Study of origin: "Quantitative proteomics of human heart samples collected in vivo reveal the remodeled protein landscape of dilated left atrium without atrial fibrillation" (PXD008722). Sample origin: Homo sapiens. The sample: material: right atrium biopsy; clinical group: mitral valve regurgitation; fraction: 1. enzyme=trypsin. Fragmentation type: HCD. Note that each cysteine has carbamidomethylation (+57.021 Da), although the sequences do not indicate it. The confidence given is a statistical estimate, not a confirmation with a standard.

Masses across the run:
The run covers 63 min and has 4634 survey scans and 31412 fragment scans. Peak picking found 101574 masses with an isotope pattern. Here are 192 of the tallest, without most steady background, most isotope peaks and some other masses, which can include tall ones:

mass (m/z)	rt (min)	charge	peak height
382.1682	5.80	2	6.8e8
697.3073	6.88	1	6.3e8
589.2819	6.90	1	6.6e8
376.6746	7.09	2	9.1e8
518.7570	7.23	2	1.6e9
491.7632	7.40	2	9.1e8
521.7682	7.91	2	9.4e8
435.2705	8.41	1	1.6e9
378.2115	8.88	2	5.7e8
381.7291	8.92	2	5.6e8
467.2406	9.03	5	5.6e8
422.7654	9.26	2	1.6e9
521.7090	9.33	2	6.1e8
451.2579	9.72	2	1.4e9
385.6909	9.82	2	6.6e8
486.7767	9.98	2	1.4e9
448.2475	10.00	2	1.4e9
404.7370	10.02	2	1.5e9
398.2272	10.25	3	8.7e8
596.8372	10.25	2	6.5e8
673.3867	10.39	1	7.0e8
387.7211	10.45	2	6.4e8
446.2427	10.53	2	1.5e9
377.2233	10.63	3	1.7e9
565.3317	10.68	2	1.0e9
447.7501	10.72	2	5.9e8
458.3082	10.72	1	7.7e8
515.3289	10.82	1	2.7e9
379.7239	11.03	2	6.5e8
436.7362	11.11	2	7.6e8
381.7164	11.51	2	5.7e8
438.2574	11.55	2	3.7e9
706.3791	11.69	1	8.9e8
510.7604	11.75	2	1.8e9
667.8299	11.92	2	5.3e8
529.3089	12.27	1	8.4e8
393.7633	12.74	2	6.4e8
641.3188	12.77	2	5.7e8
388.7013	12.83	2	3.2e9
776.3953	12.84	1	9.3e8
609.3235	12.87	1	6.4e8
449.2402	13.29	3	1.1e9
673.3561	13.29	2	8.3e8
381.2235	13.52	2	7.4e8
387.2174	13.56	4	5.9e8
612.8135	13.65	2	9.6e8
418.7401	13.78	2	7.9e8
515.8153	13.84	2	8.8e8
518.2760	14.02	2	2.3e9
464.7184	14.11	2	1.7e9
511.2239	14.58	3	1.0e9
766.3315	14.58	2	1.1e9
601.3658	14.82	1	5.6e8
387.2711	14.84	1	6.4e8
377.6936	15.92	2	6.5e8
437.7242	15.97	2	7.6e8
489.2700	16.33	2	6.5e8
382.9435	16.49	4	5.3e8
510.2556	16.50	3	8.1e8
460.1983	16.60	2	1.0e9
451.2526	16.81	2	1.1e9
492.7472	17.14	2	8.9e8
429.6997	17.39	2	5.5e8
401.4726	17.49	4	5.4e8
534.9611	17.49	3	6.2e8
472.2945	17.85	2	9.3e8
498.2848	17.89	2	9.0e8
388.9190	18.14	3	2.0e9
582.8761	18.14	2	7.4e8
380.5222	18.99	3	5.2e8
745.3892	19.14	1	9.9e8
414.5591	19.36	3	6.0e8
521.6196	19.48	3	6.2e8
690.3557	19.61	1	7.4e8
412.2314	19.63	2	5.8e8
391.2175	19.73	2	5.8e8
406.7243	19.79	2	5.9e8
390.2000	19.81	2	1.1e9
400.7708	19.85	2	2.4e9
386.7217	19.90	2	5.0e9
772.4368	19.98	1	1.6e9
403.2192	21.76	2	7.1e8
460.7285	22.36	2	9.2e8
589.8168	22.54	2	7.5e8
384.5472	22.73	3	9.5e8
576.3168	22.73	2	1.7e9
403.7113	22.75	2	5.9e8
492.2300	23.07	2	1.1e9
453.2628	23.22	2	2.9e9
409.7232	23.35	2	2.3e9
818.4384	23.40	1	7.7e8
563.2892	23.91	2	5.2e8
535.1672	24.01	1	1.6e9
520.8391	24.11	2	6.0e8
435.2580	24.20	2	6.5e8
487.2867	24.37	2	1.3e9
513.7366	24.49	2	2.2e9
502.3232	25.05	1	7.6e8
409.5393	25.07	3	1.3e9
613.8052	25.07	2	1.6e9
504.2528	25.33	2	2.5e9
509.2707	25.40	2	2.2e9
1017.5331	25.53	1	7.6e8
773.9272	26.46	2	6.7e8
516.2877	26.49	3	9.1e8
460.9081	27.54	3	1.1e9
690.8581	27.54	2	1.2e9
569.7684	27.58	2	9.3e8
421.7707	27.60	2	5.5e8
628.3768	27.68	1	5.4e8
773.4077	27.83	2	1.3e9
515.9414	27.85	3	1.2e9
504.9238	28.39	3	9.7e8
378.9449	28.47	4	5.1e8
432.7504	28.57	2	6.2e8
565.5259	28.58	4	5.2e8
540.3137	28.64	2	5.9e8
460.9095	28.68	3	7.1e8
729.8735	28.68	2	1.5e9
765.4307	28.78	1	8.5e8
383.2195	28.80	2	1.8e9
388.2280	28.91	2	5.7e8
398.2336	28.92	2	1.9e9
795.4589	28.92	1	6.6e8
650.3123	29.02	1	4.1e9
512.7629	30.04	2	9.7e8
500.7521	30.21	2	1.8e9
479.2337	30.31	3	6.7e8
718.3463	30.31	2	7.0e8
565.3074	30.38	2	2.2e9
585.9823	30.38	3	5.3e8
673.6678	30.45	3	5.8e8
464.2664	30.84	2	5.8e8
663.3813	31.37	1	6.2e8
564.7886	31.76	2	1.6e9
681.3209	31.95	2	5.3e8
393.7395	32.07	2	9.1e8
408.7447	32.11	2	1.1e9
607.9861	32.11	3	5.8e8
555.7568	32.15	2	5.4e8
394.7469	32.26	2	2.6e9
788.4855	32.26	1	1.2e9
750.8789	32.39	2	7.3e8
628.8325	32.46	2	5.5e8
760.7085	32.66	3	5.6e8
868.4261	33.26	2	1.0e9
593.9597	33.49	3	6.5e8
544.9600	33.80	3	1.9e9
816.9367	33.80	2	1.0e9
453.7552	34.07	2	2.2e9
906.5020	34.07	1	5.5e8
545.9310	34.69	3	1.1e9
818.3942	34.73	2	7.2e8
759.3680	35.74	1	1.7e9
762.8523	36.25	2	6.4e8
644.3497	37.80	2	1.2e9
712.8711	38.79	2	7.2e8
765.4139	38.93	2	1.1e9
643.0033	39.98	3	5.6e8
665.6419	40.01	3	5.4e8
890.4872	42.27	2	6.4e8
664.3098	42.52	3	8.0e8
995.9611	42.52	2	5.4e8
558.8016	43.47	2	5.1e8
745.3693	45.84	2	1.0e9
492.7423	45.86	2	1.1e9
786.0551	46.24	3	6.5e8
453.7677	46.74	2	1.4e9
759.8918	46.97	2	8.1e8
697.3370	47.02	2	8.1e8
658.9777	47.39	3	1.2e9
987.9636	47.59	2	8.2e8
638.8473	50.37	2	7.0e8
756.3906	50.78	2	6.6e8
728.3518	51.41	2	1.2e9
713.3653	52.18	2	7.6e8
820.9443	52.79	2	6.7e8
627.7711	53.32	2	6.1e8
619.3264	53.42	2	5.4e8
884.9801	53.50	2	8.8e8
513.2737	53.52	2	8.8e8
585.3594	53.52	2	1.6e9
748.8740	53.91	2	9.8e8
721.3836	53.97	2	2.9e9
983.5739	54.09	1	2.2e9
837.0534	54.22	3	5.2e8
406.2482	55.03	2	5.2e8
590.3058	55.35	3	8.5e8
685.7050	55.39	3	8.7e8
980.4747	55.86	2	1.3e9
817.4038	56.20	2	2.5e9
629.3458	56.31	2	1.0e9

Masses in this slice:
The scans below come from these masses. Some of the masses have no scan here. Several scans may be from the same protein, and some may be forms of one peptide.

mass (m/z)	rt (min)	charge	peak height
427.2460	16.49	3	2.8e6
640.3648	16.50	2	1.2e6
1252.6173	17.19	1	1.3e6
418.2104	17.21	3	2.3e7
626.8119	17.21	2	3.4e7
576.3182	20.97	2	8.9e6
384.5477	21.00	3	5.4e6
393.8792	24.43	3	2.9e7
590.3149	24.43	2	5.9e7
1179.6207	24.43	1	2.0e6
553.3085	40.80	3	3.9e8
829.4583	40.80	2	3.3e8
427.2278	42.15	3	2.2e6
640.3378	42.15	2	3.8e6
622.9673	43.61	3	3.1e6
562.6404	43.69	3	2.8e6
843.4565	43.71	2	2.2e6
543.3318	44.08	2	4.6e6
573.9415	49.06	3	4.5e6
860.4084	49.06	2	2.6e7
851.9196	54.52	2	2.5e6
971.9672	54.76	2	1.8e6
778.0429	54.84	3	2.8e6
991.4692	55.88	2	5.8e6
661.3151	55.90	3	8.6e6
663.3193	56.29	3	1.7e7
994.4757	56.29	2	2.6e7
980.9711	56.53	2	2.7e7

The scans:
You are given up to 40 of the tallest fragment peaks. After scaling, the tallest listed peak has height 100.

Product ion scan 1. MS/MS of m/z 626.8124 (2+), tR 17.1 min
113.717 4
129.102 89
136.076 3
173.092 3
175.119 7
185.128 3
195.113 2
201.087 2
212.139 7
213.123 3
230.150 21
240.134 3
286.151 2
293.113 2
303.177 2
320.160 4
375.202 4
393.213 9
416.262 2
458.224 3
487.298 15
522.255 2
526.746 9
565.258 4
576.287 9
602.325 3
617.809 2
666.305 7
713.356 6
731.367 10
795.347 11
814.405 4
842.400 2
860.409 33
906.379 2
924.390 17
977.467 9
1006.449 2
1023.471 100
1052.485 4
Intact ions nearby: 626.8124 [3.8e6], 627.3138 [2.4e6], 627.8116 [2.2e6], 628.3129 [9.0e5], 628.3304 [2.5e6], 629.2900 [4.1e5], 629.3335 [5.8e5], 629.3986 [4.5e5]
Annotated peaks: imm(Y) 136.076; y1 175.119; int. AI 185.128; b2-H2O 212.139; b2-NH3 213.123; b2 230.150; y2-NH3 286.151; int. YE 293.113; y2 303.177; b3-H2O 375.202; b3 393.213; y3 416.262; y4 487.298; b4 522.255; y9++ 576.287; y5 602.325; precursor-H2O++ 617.809; y6-H2O 713.356; y6 731.367; y7-H2O 842.400; y7 860.409; y8-NH3 1006.449; y8 1023.471
Match: TKYET[+27.9949]DAIQR
ID confidence: 90%
Close rivals: none close

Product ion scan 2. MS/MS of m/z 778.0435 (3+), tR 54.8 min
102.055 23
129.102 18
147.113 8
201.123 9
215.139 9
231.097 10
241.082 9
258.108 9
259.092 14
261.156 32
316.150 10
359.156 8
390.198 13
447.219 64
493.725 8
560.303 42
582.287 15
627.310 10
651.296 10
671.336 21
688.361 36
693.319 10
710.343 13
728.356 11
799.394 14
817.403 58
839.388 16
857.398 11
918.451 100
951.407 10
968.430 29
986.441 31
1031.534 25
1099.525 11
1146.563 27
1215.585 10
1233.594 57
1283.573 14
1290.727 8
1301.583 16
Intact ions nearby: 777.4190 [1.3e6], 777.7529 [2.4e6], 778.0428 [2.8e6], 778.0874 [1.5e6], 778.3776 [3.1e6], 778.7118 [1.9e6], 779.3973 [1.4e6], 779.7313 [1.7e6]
Annotated peaks: a1 102.055; y1-H2O 129.102; y1 147.113; int. IS 201.123; int. LT 215.139; int. TE 231.097; int. EE-H2O 241.082; int. QE 258.108; int. EE 259.092; y3 261.156; int. ISD 316.150; int. TEQ 359.156; y4 390.198; y5 447.219; b8++ 493.725; y6 560.303; b5-H2O 582.287; b11++ 651.296; y7-NH3 671.336; y7 688.361; b6-H2O 710.343; b6 728.356; y8-H2O 799.394; y8 817.403; b7-H2O 839.388; b7 857.398; y9 918.451; b8-H2O 968.430; b8 986.441; y10 1031.534; b9 1099.525; y11 1146.563; y12-H2O 1215.585; y12 1233.594; b11-H2O 1283.573; b11 1301.583
Match: EN[+0.9840]KNLQEEISDLTEQLGEGGK
ID confidence: 50%
Close rivals: ENKN[+0.9840]LQEEISDLTEQLGEGGK - 40%; ENKNLQ[+0.9840]EEISDLTEQLGEGGK - 5%
Positional isomers that this scan does not fully resolve.

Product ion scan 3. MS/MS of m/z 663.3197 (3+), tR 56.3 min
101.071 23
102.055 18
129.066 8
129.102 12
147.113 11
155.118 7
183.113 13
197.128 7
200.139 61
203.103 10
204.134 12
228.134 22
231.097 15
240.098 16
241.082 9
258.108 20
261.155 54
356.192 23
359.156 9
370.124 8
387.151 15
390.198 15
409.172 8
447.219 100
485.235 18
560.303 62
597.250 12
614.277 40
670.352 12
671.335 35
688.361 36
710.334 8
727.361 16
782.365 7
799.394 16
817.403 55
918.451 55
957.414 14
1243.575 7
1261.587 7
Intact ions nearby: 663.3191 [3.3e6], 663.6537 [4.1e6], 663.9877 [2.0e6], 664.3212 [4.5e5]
Annotated peaks: imm(Q) 101.071; imm(E) 102.055; y1-H2O 129.102; y1 147.113; a2 200.139; int. TE-CO 203.103; y2 204.134; b2 228.134; int. TE 231.097; int. QE-H2O 240.098; int. QE 258.108; y3 261.155; b3 356.192; int. TEQ 359.156; int. QEE 387.151; y4 390.198; y5 447.219; b4 485.235; y6 560.303; b5-NH3 597.250; b5 614.277; y7-H2O 670.352; y7-NH3 671.335; y7 688.361; b6-NH3 710.334; b6 727.361; y8-H2O 799.394; y8 817.403; y9 918.451; b8 957.414; y12-H2O 1243.575; y12 1261.587
Match: NLQEEIS[+27.9949]DLTEQLGEGGK
ID confidence: 85%
Close rivals: none close

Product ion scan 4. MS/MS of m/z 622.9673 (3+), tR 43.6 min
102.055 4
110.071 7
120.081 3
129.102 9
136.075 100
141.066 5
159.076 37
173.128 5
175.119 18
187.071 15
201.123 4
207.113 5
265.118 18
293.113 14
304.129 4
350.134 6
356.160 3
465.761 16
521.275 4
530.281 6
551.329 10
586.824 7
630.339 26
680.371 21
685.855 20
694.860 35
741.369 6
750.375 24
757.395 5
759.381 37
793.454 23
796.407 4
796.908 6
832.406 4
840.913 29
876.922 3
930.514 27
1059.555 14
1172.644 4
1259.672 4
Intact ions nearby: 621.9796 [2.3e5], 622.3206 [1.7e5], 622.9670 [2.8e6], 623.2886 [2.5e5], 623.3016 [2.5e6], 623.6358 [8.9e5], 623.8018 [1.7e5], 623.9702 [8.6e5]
Annotated peaks: imm(E) 102.055; imm(H) 110.071; imm(F) 120.081; imm(Y) 136.075; a2 159.076; int. SL-CO 173.128; y1 175.119; b2 187.071; int. SL 201.123; int. YE-CO 265.118; int. YE 293.113; b3 350.134; y7++ 465.761; y8-H2O++ 521.275; y8++ 530.281; y4 551.329; y9++ 586.824; y10++ 630.339; y5 680.371; y11-H2O++ 685.855; y11++ 694.860; y12-H2O++ 750.375; y12++ 759.381; y6 793.454; y13-NH3++ 832.406; y13++ 840.913; y7 930.514; y8 1059.555; y9 1172.644; y10 1259.672
Match: N[+0.9840]AYEESLEHLETFKR
ID confidence: 90%
Close rivals: none close

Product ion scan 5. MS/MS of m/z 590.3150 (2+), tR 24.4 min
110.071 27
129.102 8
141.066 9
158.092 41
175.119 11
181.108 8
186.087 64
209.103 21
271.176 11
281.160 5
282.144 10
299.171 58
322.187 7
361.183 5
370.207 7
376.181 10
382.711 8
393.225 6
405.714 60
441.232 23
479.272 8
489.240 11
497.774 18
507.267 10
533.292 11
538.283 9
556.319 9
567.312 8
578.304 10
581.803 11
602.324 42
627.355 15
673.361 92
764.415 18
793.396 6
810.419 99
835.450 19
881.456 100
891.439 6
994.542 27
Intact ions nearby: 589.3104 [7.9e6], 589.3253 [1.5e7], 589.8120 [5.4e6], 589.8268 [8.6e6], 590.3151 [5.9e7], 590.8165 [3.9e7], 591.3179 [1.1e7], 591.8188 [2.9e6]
Annotated peaks: imm(H) 110.071; a2 158.092; y1 175.119; int. AH-CO 181.108; b2 186.087; int. AH 209.103; a3 271.176; b3-H2O 281.160; b3-NH3 282.144; b3 299.171; int. LAH 322.187; y3 361.183; b4 370.207; int. ALAH 393.225; y7++ 405.714; y8++ 441.232; a5 479.272; y4 489.240; y9++ 497.774; b5 507.267; y10++ 533.292; b6 578.304; precursor-NH3++ 581.803; y5 602.324; y6 673.361; y7-NH3 793.396; y7 810.419; y8 881.456; y9 994.542
Match: NALAHALQS[+27.9949]AR
ID confidence: 85%
Close rivals: none close

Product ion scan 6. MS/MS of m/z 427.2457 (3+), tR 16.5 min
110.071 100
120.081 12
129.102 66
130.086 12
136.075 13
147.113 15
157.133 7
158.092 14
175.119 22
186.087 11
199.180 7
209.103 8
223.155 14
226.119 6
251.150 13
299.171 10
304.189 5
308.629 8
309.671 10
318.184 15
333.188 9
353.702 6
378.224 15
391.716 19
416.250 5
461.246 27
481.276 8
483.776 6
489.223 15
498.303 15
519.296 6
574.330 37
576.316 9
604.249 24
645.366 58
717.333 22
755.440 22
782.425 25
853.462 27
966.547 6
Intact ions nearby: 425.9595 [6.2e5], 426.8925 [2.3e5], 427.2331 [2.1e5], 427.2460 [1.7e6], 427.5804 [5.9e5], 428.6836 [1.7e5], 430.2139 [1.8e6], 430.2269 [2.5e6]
Annotated peaks: imm(H) 110.071; y1-NH3 158.092; y1 175.119; int. NA 186.087; int. AH 209.103; b2-NH3 226.119; int. NAL 299.171; b6-NH3++ 309.671; b6++ 318.184; y3 333.188; b7++ 353.702; y7++ 391.716; y4 461.246; b5-NH3 481.276; y9++ 483.776; b5 498.303; y10++ 519.296; y5 574.330; y11++ 576.316; y6 645.366; y7 782.425; y8 853.462; y9 966.547
Match: KNALAHALQSAR
ID confidence: 99%
Close rivals: none close

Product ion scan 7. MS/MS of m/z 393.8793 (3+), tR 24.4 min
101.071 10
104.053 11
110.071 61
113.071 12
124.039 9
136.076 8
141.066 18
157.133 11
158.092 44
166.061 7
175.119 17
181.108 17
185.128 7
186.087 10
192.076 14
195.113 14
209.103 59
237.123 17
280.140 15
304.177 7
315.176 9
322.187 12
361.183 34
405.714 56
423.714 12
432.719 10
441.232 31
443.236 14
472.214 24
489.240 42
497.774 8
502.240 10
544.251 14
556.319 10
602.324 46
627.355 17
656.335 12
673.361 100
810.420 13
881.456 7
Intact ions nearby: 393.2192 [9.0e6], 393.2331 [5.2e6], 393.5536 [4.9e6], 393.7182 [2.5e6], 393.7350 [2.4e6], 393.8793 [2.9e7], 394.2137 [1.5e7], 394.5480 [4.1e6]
The same neutral mass as scan 5, in a different charge state and at about the same time. Shared peaks include that scan's y4, y5, y6, y7, y7++, y8, y8++ and y9++.
Annotated peaks: imm(Q) 101.071; imm(H) 110.071; int. AL-CO 157.133; a2 158.092; y1 175.119; int. AH-CO 181.108; int. AL 185.128; b2 186.087; int. AH 209.103; int. AHA 280.140; int. LAH 322.187; y3 361.183; y7++ 405.714; y8-NH3++ 432.719; y8++ 441.232; y4-NH3 472.214; y4 489.240; y9++ 497.774; y5 602.324; y6-NH3 656.335; y6 673.361; y7 810.420; y8 881.456
Match: NALAHALQS[+27.9949]AR
ID confidence: 90%
Close rivals: none close

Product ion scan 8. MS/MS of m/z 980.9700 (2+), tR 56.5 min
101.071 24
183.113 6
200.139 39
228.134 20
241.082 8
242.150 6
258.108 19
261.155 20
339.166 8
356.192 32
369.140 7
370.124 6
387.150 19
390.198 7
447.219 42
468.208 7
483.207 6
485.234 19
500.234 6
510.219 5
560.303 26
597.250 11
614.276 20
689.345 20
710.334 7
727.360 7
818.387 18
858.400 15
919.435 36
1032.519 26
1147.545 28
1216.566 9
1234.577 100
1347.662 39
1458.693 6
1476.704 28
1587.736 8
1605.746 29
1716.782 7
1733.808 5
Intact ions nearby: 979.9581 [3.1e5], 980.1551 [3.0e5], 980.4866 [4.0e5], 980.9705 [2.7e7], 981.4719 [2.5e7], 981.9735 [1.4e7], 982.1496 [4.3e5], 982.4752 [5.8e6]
Relative to scan 3, the neutral mass is about 27.01 Da lighter. Recurring here: that scan's b3, b4, b5, b6, y3, y4, y5 and y6. Moved by the same mass: scan 3's y12 to 1234.577.
Annotated peaks: imm(Q) 101.071; a2 200.139; b2 228.134; int. LQ 242.150; int. QE 258.108; y3 261.155; b3-NH3 339.166; b3 356.192; int. QEE-H2O 369.140; int. QEE 387.150; y4 390.198; y5 447.219; b4-NH3 468.208; b4 485.234; int. LQEE 500.234; y6 560.303; b5-NH3 597.250; b5 614.276; y7 689.345; b6-NH3 710.334; b6 727.360; y8 818.387; y16-H2O++ 858.400; y9 919.435; y10 1032.519; y11 1147.545; y12-H2O 1216.566; y12 1234.577; y13 1347.662; y14-H2O 1458.693; y14 1476.704; y15-H2O 1587.736; y15 1605.746; y16-NH3 1716.782; y16 1733.808
Match: NLQEEISDLTEQ[+0.9840]LGEGGK
ID confidence: 99%
Close rivals: none close

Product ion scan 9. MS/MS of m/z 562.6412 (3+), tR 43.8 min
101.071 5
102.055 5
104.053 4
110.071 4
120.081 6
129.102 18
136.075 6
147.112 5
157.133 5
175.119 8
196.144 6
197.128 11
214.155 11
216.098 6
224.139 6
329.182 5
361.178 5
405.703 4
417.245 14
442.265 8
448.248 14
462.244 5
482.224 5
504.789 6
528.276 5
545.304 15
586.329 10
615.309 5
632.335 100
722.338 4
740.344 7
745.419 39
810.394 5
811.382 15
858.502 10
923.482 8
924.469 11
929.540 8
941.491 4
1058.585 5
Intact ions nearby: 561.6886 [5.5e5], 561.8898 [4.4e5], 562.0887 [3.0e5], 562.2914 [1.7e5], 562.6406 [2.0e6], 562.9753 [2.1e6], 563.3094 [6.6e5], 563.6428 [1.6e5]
Annotated peaks: a1 101.071; imm(E) 102.055; y1 175.119; a2 214.155; int. SQ 216.098; b2-H2O 224.139; int. KEA 329.182; b7-H2O++ 405.703; y3 417.245; int. KEAL 442.265; b8-H2O++ 462.244; b4-H2O 482.224; y4-NH3 528.276; y4 545.304; y5-NH3 615.309; y5 632.335; b6-NH3 740.344; y6 745.419; b7-H2O 810.394; b7-NH3 811.382; y7 858.502; b8-H2O 923.482; b8-NH3 924.469; y8 929.540; b8 941.491; y9 1058.585
Match: QLEEKEALISQLT[+27.9949]R
ID confidence: 90%
Close rivals: none close

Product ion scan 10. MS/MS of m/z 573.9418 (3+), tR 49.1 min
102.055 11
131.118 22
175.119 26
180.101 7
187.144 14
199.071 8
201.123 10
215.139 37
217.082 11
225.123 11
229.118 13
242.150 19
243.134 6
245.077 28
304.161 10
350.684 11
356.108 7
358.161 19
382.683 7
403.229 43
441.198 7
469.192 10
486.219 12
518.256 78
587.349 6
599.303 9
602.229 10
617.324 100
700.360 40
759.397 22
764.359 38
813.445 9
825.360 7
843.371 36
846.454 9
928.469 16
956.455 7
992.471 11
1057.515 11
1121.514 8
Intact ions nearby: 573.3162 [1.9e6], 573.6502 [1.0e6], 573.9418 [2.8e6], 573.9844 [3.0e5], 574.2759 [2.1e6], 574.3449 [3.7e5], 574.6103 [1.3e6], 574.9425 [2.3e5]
Annotated peaks: imm(E) 102.055; y1 175.119; int. DL-CO 201.123; int. EI-CO 215.139; int. N[+0.9840]E-CO 217.082; b2-NH3 225.123; int. DL 229.118; b2 242.150; int. EI 243.134; int. N[+0.9840]E 245.077; y2 304.161; y6-CH4SO++ 350.684; int. N[+0.9840]EI 358.161; y6++ 382.683; y3 403.229; b4-NH3 469.192; b4 486.219; y4 518.256; b5 599.303; y5 617.324; y6-CH4SO 700.360; y6 764.359; y7-CH4SO 813.445; b7-H2O 825.360; b7 843.371; y8-CH4SO 928.469; b8 956.455; y8 992.471; y9-CH4SO 1057.515; y9 1121.514
Match: LQN[+0.9840]EIEDLM[+15.9949]VDVER
ID confidence: 85%
Close rivals: LQ[+0.9840]NEIEDLM[+15.9949]VDVER - 10%
Positional isomers that this scan does not fully resolve.

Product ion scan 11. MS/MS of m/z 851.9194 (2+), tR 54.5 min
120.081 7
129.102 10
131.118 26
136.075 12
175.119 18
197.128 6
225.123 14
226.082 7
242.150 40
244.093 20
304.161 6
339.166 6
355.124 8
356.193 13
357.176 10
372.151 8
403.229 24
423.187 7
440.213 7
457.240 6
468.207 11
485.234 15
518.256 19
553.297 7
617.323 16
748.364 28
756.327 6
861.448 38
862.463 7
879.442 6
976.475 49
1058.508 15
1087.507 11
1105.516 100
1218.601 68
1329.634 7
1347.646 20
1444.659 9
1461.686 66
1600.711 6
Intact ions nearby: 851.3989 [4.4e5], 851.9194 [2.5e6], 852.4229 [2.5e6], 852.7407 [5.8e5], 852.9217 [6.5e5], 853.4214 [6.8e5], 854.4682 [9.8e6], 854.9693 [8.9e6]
Relative to scan 10, the neutral mass is about 16.98 Da lighter. Recurring here: scan 10's b2, y1, y2, y3, y4 and y5.
Annotated peaks: y1 175.119; b2-NH3 225.123; int. NE-H2O 226.082; b2 242.150; int. NE 244.093; y2 304.161; b3-NH3 339.166; b3 356.193; int. NEI 357.176; int. QNE 372.151; y3 403.229; a4 457.240; b4-NH3 468.207; b4 485.234; y4 518.256; y5 617.323; y6 748.364; y7 861.448; y8 976.475; y9-H2O 1087.507; y9 1105.516; y10 1218.601; y11-H2O 1329.634; y11 1347.646; y12-NH3 1444.659; y12 1461.686
Match: LQNEIEDLMVDVER
ID confidence: 99%
Close rivals: none close

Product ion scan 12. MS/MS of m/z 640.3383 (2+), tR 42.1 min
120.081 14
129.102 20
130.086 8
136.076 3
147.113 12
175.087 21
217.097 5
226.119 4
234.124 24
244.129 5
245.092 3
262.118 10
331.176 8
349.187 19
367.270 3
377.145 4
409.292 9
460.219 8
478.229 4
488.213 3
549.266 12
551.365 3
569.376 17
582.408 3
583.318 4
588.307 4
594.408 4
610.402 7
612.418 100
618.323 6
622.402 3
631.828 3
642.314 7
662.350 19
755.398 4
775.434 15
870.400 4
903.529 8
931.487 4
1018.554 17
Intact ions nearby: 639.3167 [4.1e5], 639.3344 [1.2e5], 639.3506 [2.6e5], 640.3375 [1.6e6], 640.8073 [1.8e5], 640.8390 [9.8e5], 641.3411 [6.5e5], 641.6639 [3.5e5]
Annotated peaks: imm(F) 120.081; y1-H2O 129.102; y1-NH3 130.086; y1 147.113; a2 234.124; int. DK 244.129; b2-NH3 245.092; b2 262.118; y2-H2O 331.176; y2 349.187; b3 377.145; y3-H2O 460.219; y3 478.229; b4-NH3 488.213; y4 549.266; y9++ 583.318; b5 618.323; precursor-NH3++ 631.828; y5 662.350; y6 775.434; y7 903.529; b8 931.487; y8 1018.554
Match: NFDKILAEW[+15.9949]K
ID confidence: 90%
Close rivals: none close

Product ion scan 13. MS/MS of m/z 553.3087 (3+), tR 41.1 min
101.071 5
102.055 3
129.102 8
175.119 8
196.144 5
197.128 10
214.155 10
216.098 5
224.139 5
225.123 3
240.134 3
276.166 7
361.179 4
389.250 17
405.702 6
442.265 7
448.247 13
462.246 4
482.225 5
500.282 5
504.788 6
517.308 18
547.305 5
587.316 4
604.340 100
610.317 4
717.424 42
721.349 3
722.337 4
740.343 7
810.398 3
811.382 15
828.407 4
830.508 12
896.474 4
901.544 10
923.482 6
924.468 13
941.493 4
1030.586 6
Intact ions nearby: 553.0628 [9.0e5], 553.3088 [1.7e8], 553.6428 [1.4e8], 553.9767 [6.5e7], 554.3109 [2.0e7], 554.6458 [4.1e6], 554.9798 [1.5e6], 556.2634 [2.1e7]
Compared with scan 9, this peptide measures about 28.00 Da lighter. Recurring here: scan 9's b8 and y1. Moved by the same mass: scan 9's y3 to 389.250, y4 to 517.308, y5 to 604.340, y6 to 717.424, y7 to 830.508.
Annotated peaks: a1 101.071; imm(E) 102.055; y1 175.119; a2 214.155; int. SQ 216.098; b2-H2O 224.139; b2-NH3 225.123; y2 276.166; y3 389.250; b7-H2O++ 405.702; int. KEAL 442.265; b8-H2O++ 462.246; b4-H2O 482.225; y4-NH3 500.282; y4 517.308; precursor-H2O+++ 547.305; y5-NH3 587.316; y5 604.340; b5-H2O 610.317; y6 717.424; b6-NH3 740.343; b7-H2O 810.398; b7-NH3 811.382; b7 828.407; y7 830.508; y8 901.544; b8-H2O 923.482; b8-NH3 924.468; b8 941.493; y9 1030.586
Match: QLEEKEALISQLTR
ID confidence: 99%
Close rivals: none close

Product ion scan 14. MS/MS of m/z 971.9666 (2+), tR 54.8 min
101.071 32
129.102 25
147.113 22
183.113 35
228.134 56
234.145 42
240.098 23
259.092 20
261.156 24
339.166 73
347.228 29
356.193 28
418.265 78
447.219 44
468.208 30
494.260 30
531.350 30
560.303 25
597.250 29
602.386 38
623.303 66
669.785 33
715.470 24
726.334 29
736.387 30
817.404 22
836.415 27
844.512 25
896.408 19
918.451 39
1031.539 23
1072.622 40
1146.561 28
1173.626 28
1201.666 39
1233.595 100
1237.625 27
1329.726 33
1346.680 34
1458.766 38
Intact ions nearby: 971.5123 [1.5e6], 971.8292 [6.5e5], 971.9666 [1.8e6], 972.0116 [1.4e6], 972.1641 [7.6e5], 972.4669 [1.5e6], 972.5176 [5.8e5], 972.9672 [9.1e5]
Compared with scan 8, the neutral mass is about 18.01 Da lighter. The peaks in common include that scan's b2, y3, y5 and y6.
Annotated peaks: imm(Q) 101.071; y1-H2O 129.102; y1 147.113; b2 228.134; y3 261.156; b3 339.166; y5 447.219; b4 468.208; y6 560.303; b5 597.250; y8 817.404; y9 918.451; y10 1031.539; y11 1146.561; y12 1233.595; y13 1346.680
Match: NLQ[-17.0265]EEISDLTEQLGEGGK
ID confidence: 60%
Close rivals: none close

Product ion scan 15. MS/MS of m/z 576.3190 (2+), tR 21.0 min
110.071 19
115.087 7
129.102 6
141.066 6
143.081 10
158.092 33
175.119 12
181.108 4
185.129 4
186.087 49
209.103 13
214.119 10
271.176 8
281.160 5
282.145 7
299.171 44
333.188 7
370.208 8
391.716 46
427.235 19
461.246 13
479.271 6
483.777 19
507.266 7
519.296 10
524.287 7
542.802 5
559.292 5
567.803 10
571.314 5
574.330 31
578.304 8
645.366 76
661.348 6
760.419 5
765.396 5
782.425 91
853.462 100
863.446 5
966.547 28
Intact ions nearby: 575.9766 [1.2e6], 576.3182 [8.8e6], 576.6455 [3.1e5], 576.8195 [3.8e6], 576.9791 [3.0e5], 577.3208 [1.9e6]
Compared with scan 5, this peptide measures about 27.99 Da lighter. The peaks in common include that scan's b2, b3, b4, b5, b6 and y1. Shifted by that mass: scan 5's y3 to 333.188, y4 to 461.246, y5 to 574.330, y6 to 645.366, y7 to 782.425.
Annotated peaks: imm(H) 110.071; a2 158.092; y1 175.119; int. AH-CO 181.108; int. AL 185.129; b2 186.087; int. AH 209.103; a3 271.176; b3-H2O 281.160; b3-NH3 282.145; b3 299.171; y3 333.188; b4 370.208; y7++ 391.716; y8++ 427.235; y4 461.246; a5 479.271; y9++ 483.777; b5 507.266; y10++ 519.296; precursor-NH3++ 567.803; y5 574.330; b6 578.304; y6 645.366; y7-NH3 765.396; y7 782.425; y8 853.462; y9 966.547
Match: NALAHALQSAR
ID confidence: 99%
Close rivals: none close

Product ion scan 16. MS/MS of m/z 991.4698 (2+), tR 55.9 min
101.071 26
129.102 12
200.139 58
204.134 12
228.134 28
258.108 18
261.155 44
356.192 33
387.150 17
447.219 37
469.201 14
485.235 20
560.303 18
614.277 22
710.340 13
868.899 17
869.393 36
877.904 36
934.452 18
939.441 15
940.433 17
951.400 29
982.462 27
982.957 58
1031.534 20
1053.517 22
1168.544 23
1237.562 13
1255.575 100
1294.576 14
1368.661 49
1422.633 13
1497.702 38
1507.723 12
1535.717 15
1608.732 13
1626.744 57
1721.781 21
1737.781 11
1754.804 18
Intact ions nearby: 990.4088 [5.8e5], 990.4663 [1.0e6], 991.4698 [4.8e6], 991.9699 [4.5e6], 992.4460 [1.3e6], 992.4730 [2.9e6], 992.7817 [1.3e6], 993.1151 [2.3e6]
Compared with scan 3, the neutral mass is about 6.01 Da lighter. Recurring here: that scan's b2, b3, b4, b5, y2, y3, y5 and y6. Moved by the same mass: that scan's b8 to 951.400, y12 to 1255.575.
Annotated peaks: imm(Q) 101.071; y1-H2O 129.102; a2 200.139; y2 204.134; b2 228.134; int. QE 258.108; y3 261.155; b3 356.192; int. QEE 387.150; y5 447.219; b4 485.235; y6 560.303; b5 614.277; b6-NH3 710.340; y16-H2O++ 868.899; y16-NH3++ 869.393; y16++ 877.904; y17++ 934.452; b8 951.400; precursor-H2O++ 982.462; precursor-NH3++ 982.957; y10 1031.534; y11 1168.544; y12-H2O 1237.562; y12 1255.575; b11 1294.576; y13 1368.661; b12 1422.633; y14 1497.702; a13 1507.723; b13 1535.717; y15-H2O 1608.732; y15 1626.744; b15 1721.781; y16-NH3 1737.781; y16 1754.804
Match: NLQEEISDLTEQLGEGGK with a sodium ion in place of a proton (+21.982 Da) (unlocalised)
ID confidence: 90%
Close rivals: none close

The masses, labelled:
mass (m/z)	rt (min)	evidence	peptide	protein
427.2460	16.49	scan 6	KNALAHALQSAR	MYH6 (or a close relative)
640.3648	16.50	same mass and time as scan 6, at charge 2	KNALAHALQSAR	MYH6 (or a close relative)
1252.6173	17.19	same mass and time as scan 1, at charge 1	TKYET[+27.9949]DAIQR	MYH6 (or a close relative)
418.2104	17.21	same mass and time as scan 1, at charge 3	TKYET[+27.9949]DAIQR	MYH6 (or a close relative)
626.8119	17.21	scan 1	TKYET[+27.9949]DAIQR	MYH6 (or a close relative)
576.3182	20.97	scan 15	NALAHALQSAR	MYH6 (or a close relative)
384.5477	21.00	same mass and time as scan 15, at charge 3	NALAHALQSAR	MYH6 (or a close relative)
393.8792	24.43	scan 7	NALAHALQS[+27.9949]AR	MYH6 (or a close relative)
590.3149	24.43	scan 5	NALAHALQS[+27.9949]AR	MYH6 (or a close relative)
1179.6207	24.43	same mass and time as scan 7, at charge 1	NALAHALQS[+27.9949]AR	MYH6 (or a close relative)
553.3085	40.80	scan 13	QLEEKEALISQLTR	MYH6
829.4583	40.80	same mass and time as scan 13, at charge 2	QLEEKEALISQLTR	MYH6
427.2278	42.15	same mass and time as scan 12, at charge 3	NFDKILAEW[+15.9949]K	MYH6 (or a close relative)
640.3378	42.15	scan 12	NFDKILAEW[+15.9949]K	MYH6 (or a close relative)
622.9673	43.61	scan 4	N[+0.9840]AYEESLEHLETFKR	MYH6 (or a close relative)
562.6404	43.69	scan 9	QLEEKEALISQLT[+27.9949]R	MYH6
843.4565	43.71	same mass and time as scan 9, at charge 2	QLEEKEALISQLT[+27.9949]R	MYH6
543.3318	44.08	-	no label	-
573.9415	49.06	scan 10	LQN[+0.9840]EIEDLM[+15.9949]VDVER (site uncertain)	MYH6 (or a close relative)
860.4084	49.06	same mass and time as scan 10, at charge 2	LQN[+0.9840]EIEDLM[+15.9949]VDVER (site uncertain)	MYH6 (or a close relative)
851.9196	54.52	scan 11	LQNEIEDLMVDVER	MYH6 (or a close relative)
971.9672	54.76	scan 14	NLQ[-17.0265]EEISDLTEQLGEGGK (uncertain)	MYH6, if the peptide is right
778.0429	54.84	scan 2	EN[+0.9840]KNLQEEISDLTEQLGEGGK (site uncertain)	MYH6
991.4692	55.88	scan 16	NLQEEISDLTEQLGEGGK with a sodium ion in place of a proton (+21.982 Da); the site is not settled	MYH6
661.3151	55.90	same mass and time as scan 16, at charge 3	NLQEEISDLTEQLGEGGK, carrying a sodium ion in place of a proton (+21.982 Da) at an undetermined site	MYH6
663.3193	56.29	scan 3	NLQEEIS[+27.9949]DLTEQLGEGGK	MYH6
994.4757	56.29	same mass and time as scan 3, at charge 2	NLQEEIS[+27.9949]DLTEQLGEGGK	MYH6
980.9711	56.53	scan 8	NLQEEISDLTEQ[+0.9840]LGEGGK	MYH6

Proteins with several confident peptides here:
- Scans 1, 2, 3, 4, 5, 6, 7, 8, 9, 10, 11, 12, 13, 15 and 16: 9 peptides of Myosin-6 (MYH6, P13533). These scans cover residues 1292-1305, 1328-1339, 1375-1384, 1423-1436, 1450-1459 and 1488-1523 of its 1939 residues. 6 of the peptides could also come from a close relative. Scan 14 may belong here too.